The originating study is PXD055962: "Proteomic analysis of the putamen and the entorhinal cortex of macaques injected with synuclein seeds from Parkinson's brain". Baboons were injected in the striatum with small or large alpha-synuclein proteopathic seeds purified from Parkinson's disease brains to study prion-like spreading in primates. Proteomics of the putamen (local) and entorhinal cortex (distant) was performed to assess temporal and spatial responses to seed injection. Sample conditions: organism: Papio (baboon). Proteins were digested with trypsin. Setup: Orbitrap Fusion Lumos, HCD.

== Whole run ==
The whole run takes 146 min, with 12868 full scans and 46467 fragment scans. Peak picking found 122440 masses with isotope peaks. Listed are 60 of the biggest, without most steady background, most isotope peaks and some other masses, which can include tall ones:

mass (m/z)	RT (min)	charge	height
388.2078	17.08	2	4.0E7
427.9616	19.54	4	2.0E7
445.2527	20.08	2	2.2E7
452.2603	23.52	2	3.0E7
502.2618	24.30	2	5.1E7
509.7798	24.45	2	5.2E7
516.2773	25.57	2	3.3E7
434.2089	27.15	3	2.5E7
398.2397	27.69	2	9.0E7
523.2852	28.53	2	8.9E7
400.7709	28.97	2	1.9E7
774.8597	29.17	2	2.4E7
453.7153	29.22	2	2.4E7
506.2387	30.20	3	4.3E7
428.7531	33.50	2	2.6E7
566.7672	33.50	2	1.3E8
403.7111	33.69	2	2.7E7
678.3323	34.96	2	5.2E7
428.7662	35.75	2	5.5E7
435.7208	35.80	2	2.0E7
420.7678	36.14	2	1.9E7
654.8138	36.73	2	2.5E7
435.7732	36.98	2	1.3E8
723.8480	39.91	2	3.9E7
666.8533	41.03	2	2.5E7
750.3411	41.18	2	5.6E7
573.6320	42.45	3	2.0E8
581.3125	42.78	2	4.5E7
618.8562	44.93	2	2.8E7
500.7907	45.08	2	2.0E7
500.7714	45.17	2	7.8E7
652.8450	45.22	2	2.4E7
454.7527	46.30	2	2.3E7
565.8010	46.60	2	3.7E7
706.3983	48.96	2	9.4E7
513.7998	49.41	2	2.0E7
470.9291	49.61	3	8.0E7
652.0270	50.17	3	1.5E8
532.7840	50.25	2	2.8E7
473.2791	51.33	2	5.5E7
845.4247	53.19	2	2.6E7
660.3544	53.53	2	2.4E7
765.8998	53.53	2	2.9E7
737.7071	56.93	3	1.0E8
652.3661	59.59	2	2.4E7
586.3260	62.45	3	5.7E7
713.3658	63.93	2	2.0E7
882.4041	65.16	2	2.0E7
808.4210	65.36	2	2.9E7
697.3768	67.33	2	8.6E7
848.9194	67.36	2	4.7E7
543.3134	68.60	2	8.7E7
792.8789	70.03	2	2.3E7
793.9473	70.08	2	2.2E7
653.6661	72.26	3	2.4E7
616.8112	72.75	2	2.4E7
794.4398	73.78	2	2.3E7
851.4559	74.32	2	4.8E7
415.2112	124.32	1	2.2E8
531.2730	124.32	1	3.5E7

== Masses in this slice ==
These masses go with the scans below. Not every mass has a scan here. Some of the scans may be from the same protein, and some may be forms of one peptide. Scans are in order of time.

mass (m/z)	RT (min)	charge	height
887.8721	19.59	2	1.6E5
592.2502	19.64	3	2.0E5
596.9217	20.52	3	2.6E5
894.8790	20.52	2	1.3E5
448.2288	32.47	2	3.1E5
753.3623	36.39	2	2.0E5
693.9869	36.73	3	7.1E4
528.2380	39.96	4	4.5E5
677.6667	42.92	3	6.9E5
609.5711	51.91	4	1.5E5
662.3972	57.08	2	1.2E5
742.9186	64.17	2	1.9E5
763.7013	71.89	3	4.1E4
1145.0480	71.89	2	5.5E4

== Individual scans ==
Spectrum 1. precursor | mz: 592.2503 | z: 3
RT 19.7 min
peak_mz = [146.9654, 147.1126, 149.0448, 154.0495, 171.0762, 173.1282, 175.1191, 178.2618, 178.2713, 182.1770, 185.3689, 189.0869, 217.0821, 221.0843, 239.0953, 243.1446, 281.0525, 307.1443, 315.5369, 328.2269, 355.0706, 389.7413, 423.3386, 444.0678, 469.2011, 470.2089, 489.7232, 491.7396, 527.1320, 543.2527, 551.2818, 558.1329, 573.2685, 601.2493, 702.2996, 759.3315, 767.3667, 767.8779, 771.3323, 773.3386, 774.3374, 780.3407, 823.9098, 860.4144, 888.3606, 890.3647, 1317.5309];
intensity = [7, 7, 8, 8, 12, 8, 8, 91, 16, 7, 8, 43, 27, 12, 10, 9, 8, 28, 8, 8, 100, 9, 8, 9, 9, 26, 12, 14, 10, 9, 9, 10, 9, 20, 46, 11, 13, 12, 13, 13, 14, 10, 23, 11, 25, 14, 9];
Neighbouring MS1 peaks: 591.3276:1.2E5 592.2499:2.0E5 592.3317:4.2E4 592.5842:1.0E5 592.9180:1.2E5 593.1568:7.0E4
Matched peaks:
147.1126  y1
189.0869  a2
217.0821  b2
307.1443  y2
470.2089  y3
573.2685  b5
601.2493  y4
702.2996  b6
759.3315  b7
771.3323  y13-NH3++
773.3386  y6
888.3606  y7
Rank 1: SENKNEGQDATMYC[Carbamidomethyl]K
Probability correct: 0.99
Protein: Neuroplastin (NPTN, A0A096NMN6, Papio anubis)

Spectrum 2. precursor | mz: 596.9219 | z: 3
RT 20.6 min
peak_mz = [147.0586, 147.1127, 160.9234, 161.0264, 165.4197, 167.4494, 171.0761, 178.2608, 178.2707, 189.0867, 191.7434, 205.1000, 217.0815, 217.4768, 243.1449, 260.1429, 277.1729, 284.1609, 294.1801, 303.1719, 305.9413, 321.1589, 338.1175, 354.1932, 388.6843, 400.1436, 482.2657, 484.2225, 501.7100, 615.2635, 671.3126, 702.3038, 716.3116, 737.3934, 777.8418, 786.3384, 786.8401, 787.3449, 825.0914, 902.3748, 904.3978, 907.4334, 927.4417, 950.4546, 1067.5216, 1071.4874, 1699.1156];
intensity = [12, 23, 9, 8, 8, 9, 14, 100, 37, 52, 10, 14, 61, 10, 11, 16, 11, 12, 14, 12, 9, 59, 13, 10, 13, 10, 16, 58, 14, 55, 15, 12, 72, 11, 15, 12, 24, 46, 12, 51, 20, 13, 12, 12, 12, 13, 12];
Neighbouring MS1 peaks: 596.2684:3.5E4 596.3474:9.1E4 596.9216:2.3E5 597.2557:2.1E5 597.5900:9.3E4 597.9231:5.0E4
Against scan 1, this peptide measures about 14.01 Da heavier. Shared peaks include that scan's b2, b6 and y1. Moved by the same mass: scan 1's y2 to 321.1589, y3 to 484.2225, y4 to 615.2635, y6 to 787.3449, y7 to 902.3748.
Matched peaks:
147.1127  y1
189.0867  a2
217.0815  b2
243.1449  internal NK
321.1589  y2
338.1175  internal YC[Propionamide]
484.2225  y3
501.7100  b9++
615.2635  y4
702.3038  b6
716.3116  y5
777.8418  y13-H2O++
786.8401  y13++
787.3449  y6
902.3748  y7
Rank 1: SENKNEGQDATMYC[Propionamide]K
Probability correct: 0.90
Protein: Neuroplastin (NPTN, A0A096NMN6, Papio anubis)

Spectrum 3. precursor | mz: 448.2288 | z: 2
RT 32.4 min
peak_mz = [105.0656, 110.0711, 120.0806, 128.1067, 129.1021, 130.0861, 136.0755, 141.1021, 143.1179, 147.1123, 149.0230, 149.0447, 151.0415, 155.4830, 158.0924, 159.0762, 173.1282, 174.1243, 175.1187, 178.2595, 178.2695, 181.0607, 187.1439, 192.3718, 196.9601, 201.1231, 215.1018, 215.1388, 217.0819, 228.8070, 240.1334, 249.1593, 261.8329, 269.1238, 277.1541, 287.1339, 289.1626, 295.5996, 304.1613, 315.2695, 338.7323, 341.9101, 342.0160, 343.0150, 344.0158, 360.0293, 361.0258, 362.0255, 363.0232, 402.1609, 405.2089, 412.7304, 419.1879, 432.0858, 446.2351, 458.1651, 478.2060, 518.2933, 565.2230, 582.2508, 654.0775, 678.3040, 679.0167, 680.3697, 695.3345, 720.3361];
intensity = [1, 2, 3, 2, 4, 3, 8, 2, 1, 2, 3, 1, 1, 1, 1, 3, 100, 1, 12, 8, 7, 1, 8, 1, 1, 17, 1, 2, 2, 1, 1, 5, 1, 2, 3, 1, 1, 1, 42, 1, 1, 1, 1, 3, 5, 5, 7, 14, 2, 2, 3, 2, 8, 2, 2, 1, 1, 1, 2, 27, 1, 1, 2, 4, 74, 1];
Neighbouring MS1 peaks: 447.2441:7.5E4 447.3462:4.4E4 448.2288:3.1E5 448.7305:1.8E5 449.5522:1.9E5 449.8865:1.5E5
Matched peaks:
136.0755  immonium Y
158.0924  y1-NH3
173.1282  a2
175.1187  y1
201.1231  b2
249.1593  internal LY-CO
277.1541  internal LY
287.1339  y2-NH3
304.1613  y2
402.1609  y3-NH3
419.1879  y3
565.2230  y4-NH3
582.2508  y4
678.3040  y5-NH3
695.3345  y5
Rank 1: SILYDER
Probability correct: 0.99
Protein: Proteasome subunit alpha type (PSMA2, A0A096MXE0, Papio anubis)

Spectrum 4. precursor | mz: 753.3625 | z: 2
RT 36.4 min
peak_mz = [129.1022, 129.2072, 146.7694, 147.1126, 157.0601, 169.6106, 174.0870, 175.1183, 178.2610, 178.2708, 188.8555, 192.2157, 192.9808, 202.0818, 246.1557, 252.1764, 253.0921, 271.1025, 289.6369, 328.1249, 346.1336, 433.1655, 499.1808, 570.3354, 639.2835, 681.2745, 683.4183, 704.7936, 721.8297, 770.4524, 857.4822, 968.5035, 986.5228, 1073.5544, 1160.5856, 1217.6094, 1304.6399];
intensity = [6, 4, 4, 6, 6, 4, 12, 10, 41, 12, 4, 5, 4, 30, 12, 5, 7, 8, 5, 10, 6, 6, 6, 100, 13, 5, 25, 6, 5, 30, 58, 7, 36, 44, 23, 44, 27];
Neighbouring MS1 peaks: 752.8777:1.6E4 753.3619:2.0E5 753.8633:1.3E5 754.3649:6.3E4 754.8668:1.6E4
Matched peaks:
174.0870  a2
175.1183  y1
202.0818  b2
246.1557  y2
271.1025  b3-H2O
328.1249  b4-H2O
346.1336  b4
433.1655  b5
570.3354  y5
683.4183  y6
770.4524  y7
857.4822  y8
986.5228  y9
1073.5544  y10
1160.5856  y11
1217.6094  y12
1304.6399  y13
Rank 1: NSSGSSESSLPNLAR
Probability correct: 0.99
Protein: AP2-associated protein kinase 1 (AAK1, A0A096NY24, Papio anubis)

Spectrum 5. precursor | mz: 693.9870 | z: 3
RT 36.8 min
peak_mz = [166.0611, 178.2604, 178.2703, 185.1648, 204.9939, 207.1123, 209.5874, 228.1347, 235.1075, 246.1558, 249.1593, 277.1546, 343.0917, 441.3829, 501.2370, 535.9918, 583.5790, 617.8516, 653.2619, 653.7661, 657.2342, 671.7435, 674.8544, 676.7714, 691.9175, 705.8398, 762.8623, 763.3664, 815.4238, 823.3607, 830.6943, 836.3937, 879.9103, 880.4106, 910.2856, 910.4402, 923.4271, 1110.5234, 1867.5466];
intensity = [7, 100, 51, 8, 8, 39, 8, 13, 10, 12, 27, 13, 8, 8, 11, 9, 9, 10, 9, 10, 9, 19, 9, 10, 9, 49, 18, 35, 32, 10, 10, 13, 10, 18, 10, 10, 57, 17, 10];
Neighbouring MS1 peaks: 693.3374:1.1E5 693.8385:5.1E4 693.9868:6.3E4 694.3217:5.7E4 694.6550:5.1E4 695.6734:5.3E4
Matched peaks:
207.1123  a2
235.1075  b2
653.2619  b6-NH3
705.8398  y12++
762.8623  y13++
836.3937  y14++
879.9103  y15++
880.4106  y15++ isotope
923.4271  y16++
Rank 1: AYSSFNPAMSNPNR[Methyl]PPC[Carbamidomethyl]R
Probability correct: 0.30
Protein: Carboxypeptidase E (CPE, A0A096MYE8, Papio anubis), if the peptide is right

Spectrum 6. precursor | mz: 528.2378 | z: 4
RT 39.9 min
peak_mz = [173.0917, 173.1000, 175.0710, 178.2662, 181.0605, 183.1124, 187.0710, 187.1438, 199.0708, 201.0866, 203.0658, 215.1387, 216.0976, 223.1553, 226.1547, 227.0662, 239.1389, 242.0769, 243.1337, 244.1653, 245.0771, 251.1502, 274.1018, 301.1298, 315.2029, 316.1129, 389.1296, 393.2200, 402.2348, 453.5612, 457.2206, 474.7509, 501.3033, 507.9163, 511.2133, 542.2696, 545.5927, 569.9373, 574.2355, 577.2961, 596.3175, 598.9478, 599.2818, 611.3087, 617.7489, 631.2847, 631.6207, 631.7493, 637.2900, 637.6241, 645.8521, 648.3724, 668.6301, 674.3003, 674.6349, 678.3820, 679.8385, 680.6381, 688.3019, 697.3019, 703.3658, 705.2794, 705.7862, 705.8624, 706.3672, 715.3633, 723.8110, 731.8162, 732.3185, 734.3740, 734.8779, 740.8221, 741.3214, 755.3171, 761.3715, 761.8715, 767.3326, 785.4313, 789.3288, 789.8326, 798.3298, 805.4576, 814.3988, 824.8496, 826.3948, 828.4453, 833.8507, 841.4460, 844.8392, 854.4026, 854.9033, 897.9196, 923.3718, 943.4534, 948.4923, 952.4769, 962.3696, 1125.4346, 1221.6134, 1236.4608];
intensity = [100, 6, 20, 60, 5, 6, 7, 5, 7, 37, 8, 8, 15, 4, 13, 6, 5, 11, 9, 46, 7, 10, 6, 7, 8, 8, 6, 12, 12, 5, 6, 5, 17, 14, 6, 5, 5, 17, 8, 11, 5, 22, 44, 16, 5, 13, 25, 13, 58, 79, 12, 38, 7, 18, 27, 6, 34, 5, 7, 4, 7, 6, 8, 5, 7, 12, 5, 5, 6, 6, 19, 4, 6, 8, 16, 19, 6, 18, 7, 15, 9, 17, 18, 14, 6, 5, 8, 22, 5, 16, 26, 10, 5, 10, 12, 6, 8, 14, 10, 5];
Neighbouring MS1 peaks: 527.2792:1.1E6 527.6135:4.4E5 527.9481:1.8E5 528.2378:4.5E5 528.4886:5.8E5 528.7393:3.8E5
Matched peaks:
173.0917  a2
201.0866  b2
226.1547  y2-H2O
244.1653  y2
274.1018  internal SGE
315.2029  y3
316.1129  b3
389.1296  internal EDSG
393.2200  y7++
402.2348  y4
453.5612  y11+++
474.7509  y8++
501.3033  y5
507.9163  y12+++
569.9373  y14+++
598.9478  y15+++
599.2818  y15+++ isotope
611.3087  y10++
637.2900  y16+++
637.6241  y16+++ isotope
648.3724  y6
679.8385  y11++
761.3715  y12++
761.8715  y12++ isotope
785.4313  y7
854.4026  y14++
854.9033  y14++ isotope
897.9196  y15++
948.4923  y8
1221.6134  y10
Rank 1: AEDSGEYHC[Propionamide]VYHFVSAPK
Probability correct: 0.75
Protein: Neuroplastin (NPTN, A0A096NMN6, Papio anubis), if the peptide is right

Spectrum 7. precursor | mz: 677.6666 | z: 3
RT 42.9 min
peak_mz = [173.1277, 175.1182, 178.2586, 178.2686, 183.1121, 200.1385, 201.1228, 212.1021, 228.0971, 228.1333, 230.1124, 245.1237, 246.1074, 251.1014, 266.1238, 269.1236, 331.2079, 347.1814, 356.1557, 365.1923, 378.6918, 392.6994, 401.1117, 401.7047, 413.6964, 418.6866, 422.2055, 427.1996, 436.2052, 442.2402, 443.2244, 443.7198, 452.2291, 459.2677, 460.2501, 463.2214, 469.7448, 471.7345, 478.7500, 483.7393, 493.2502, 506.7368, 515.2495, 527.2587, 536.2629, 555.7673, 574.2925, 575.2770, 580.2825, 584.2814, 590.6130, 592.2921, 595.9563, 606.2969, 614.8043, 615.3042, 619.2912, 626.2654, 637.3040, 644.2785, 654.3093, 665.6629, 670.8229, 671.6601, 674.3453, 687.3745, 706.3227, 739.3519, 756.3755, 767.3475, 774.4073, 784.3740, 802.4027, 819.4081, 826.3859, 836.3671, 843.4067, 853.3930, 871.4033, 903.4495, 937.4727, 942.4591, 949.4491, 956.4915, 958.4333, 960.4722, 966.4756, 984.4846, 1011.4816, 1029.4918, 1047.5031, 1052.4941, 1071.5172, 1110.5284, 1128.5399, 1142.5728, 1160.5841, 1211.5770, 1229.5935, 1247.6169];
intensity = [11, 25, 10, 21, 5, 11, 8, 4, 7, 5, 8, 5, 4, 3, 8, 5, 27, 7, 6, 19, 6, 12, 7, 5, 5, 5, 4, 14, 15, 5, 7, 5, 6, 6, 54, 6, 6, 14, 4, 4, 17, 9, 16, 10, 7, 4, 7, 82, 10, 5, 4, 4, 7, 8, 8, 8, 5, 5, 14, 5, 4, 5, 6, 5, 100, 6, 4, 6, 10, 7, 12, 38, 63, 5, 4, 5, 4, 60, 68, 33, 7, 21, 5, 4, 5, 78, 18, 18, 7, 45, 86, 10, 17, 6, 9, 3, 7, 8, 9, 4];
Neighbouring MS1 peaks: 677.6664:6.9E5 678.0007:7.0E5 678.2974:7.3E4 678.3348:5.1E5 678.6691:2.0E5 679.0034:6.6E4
Matched peaks:
173.1277  internal SL-CO
175.1182  y1
183.1121  internal SL-H2O
200.1385  a2
201.1228  internal SL
212.1021  internal TQ-H2O
228.0971  internal SGT-H2O
228.1333  b2
230.1124  internal TQ
246.1074  internal SGT
266.1238  internal HQ
331.2079  y3
347.1814  b3-H2O
365.1923  b3
392.6994  y7-H2O++
401.7047  y7++
427.1996  b8-H2O++
436.2052  b8++
442.2402  y4-H2O
443.2244  y4-NH3
443.7198  y8-NH3++
452.2291  y8++
460.2501  y4
471.7345  y9-H2O++
483.7393  b9-H2O++
493.2502  b4
515.2495  y10-H2O++
527.2587  b10-H2O++
536.2629  b10++
555.7673  b11-H2O++
575.2770  y5
580.2825  b5
606.2969  b12-H2O++
619.2912  b6-H2O
637.3040  b6
671.6601  precursor-H2O+++
674.3453  y6
756.3755  a7
767.3475  b7-NH3
784.3740  b7
802.4027  y7
843.4067  a8
853.3930  b8-H2O
871.4033  b8
903.4495  y8
942.4591  y9-H2O
956.4915  a9
960.4722  y9
966.4756  b9-H2O
984.4846  b9
1029.4918  y10-H2O
1047.5031  y10
1071.5172  b10
1110.5284  b11-H2O
1128.5399  b11
1142.5728  y11-H2O
1160.5841  y11
1211.5770  b12-H2O
1229.5935  b12
1247.6169  y12
Rank 1: NLHQSGFSLSGTQVDEGVR
Probability correct: 0.99
Protein: Dihydropyrimidinase like 3 (DPYSL3, A0A2I3LF07, Papio anubis)

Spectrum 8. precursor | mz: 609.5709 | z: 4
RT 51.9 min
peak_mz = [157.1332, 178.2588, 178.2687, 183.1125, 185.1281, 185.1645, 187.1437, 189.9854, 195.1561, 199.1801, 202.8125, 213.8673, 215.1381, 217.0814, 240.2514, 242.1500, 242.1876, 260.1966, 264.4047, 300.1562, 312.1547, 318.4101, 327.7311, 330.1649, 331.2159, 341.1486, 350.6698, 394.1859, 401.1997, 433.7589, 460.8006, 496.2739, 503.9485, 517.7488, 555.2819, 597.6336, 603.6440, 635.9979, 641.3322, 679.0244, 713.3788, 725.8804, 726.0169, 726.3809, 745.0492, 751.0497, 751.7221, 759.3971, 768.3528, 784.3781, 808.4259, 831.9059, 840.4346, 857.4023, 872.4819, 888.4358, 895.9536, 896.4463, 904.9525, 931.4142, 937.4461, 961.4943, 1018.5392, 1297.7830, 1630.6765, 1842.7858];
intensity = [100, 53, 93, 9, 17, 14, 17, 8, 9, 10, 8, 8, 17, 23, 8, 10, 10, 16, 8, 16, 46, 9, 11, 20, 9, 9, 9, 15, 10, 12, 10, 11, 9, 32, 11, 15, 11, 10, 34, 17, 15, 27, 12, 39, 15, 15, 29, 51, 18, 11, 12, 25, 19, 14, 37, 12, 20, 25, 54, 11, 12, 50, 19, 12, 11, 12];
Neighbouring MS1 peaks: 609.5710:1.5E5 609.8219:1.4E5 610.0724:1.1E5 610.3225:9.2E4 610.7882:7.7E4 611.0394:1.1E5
Matched peaks:
157.1332  a2
185.1281  b2
187.1437  y3++
242.1876  y2-H2O
260.1966  y2
300.1562  b3
312.1547  internal LDT-H2O
330.1649  internal LDT
401.1997  b4
433.7589  y7++
496.2739  b5-H2O
603.6440  y15+++
641.3322  y16+++
679.0244  y17+++
725.8804  y12++
726.0169  b19+++
726.3809  y12++ isotope
751.0497  y19+++
831.9059  y14-NH3++
840.4346  y14++
895.9536  y15-H2O++
896.4463  y15-NH3++
904.9525  y15++
961.4943  y16++
Rank 1: ALDTLLEQTPKEDDEHQVIIK
Probability correct: 0.99
Protein: RAVE complex protein Rav1 C-terminal domain-containing protein (A0A8I5NC54, Papio anubis)

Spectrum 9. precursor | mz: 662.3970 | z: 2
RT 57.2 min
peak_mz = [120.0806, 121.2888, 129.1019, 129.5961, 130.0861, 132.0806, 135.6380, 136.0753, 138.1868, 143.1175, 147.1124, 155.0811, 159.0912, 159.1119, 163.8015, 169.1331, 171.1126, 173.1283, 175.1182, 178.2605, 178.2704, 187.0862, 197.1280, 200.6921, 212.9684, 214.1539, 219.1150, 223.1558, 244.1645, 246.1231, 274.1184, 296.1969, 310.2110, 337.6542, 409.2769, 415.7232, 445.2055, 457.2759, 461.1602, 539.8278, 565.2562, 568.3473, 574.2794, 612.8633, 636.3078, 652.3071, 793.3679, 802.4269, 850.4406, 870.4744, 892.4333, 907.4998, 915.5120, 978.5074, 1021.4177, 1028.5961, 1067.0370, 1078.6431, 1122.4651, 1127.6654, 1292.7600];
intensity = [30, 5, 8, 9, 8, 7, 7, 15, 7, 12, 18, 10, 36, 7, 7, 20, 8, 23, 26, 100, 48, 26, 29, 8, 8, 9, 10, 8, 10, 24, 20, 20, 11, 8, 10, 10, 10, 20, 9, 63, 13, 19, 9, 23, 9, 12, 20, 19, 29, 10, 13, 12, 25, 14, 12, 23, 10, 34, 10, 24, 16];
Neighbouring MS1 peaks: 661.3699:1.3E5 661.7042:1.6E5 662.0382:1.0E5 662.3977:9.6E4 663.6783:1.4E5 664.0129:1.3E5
Matched peaks:
129.1019  y1-H2O
130.0861  y1-NH3
147.1124  y1
169.1331  a2
197.1280  b2
296.1969  b3
310.2110  internal PVL
409.2769  b4
612.8633  y11++
802.4269  y7
915.5120  y8
1028.5961  y9
1127.6654  y10
Rank 1: VPVLLEEQGIVK
Probability correct: 0.99
Protein: CTP synthase (CTPS2, A0A096P124, Papio anubis)

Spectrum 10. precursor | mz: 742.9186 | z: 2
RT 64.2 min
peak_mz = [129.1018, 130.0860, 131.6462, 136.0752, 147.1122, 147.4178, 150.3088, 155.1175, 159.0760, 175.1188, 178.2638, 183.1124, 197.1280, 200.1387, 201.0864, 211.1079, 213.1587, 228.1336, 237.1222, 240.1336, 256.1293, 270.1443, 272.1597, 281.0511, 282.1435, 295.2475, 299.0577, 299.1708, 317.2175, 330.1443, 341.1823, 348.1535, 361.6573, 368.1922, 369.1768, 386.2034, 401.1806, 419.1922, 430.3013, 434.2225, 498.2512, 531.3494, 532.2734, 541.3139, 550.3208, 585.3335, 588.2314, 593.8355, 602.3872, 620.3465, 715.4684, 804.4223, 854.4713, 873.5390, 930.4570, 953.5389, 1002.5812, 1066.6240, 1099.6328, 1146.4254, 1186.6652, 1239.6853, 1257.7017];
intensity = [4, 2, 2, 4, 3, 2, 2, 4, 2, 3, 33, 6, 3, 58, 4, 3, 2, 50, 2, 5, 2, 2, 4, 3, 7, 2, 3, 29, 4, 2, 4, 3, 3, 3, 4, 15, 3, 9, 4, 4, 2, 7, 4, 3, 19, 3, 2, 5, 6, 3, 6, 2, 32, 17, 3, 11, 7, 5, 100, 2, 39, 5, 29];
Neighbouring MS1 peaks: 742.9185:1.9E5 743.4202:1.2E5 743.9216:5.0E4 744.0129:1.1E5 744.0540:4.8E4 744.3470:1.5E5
Matched peaks:
129.1018  y1-H2O
130.0860  y1-NH3
147.1122  y1
159.0760  internal AS
200.1387  a2
211.1079  b2-NH3
228.1336  b2
256.1293  internal ASP
272.1597  internal LAS
282.1435  b3-NH3
299.1708  b3
317.2175  y3
368.1922  b4-H2O
369.1768  b4-NH3
386.2034  b4
430.3013  y4
498.2512  internal PEGTL
531.3494  y5
541.3139  y11-H2O++
550.3208  y11++
593.8355  y12++
602.3872  y6
620.3465  y13-H2O++
715.4684  y7
873.5390  y9
1002.5812  y10
1099.6328  y11
1186.6652  y12
1239.6853  y13-H2O
1257.7017  y13
Rank 1: NLASPEGTLATLGLK
Probability correct: 0.99
Protein: RAVE complex protein Rav1 C-terminal domain-containing protein (A0A8I5NC54, Papio anubis)

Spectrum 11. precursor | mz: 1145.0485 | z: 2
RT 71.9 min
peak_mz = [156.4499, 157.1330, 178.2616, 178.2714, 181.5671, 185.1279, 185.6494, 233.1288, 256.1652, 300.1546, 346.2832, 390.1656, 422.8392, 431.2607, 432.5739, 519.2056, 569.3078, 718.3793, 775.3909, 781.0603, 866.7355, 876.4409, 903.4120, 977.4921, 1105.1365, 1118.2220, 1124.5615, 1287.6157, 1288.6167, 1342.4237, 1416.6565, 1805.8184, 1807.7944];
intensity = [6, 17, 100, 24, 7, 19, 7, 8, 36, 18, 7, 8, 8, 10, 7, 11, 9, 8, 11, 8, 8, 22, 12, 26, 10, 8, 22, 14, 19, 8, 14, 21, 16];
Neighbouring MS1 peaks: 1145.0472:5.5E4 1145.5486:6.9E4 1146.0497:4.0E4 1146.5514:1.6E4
Matched peaks:
157.1330  a2
185.1279  b2
256.1652  b3
300.1546  internal ALD
390.1656  internal PYE
431.2607  y4
519.2056  internal PYEE
718.3793  y7
775.3909  y8
876.4409  y9
903.4120  y16++
977.4921  y10
1124.5615  y11
1287.6157  y12
1288.6167  y12 isotope
1416.6565  y13
1805.8184  y16
Rank 1: ALALDPYEEYFTTGSAEGNIK
Probability correct: 0.99
Protein: RAVE complex protein Rav1 C-terminal domain-containing protein (A0A8I5NC54, Papio anubis)

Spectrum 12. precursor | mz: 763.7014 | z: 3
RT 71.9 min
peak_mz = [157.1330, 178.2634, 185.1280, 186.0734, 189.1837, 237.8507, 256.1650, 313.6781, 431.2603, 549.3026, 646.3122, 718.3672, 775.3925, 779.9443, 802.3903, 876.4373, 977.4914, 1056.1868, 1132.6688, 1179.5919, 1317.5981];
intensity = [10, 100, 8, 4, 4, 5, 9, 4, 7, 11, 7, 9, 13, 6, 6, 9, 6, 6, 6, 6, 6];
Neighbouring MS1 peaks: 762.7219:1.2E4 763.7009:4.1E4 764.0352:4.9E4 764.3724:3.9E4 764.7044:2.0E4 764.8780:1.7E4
The same neutral mass as scan 11, at another charge and at about the same time. The peaks in common include that scan's b2, b3, y4, y7, y8, y9 and y10.
Matched peaks:
157.1330  a2
185.1280  b2
256.1650  b3
431.2603  y4
718.3672  y7
775.3925  y8
876.4373  y9
977.4914  y10
Rank 1: ALALDPYEEYFTTGSAEGNIK
Probability correct: 0.90
Protein: RAVE complex protein Rav1 C-terminal domain-containing protein (A0A8I5NC54, Papio anubis)

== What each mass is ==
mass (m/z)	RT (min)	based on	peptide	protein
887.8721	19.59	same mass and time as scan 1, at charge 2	SENKNEGQDATMYC[Carbamidomethyl]K	NPTN
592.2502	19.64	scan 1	SENKNEGQDATMYC[Carbamidomethyl]K	NPTN
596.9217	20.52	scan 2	SENKNEGQDATMYC[Propionamide]K	NPTN
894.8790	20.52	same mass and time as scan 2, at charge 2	SENKNEGQDATMYC[Propionamide]K	NPTN
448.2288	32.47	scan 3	SILYDER	PSMA2
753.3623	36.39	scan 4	NSSGSSESSLPNLAR	AAK1
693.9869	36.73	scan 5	AYSSFNPAMSNPNR[Methyl]PPC[Carbamidomethyl]R (only a guess)	CPE, if the peptide is right
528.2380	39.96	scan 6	AEDSGEYHC[Propionamide]VYHFVSAPK (uncertain)	NPTN, if the peptide is right
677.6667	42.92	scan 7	NLHQSGFSLSGTQVDEGVR	DPYSL3
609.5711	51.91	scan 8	ALDTLLEQTPKEDDEHQVIIK	RAVE complex protein Rav1 C-terminal domain-containing protein (A0A8I5NC54)
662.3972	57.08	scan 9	VPVLLEEQGIVK	CTPS2
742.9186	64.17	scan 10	NLASPEGTLATLGLK	RAVE complex protein Rav1 C-terminal domain-containing protein (A0A8I5NC54)
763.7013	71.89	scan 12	ALALDPYEEYFTTGSAEGNIK	RAVE complex protein Rav1 C-terminal domain-containing protein (A0A8I5NC54)
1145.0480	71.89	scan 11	ALALDPYEEYFTTGSAEGNIK	RAVE complex protein Rav1 C-terminal domain-containing protein (A0A8I5NC54)

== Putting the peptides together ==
- Scans 8, 10, 11 and 12: 3 peptides of RAVE complex protein Rav1 C-terminal domain-containing protein (A0A8I5NC54, Papio anubis). These scans cover residues 1811-1831, 1854-1868 and 2969-2989 of its 3058 residues.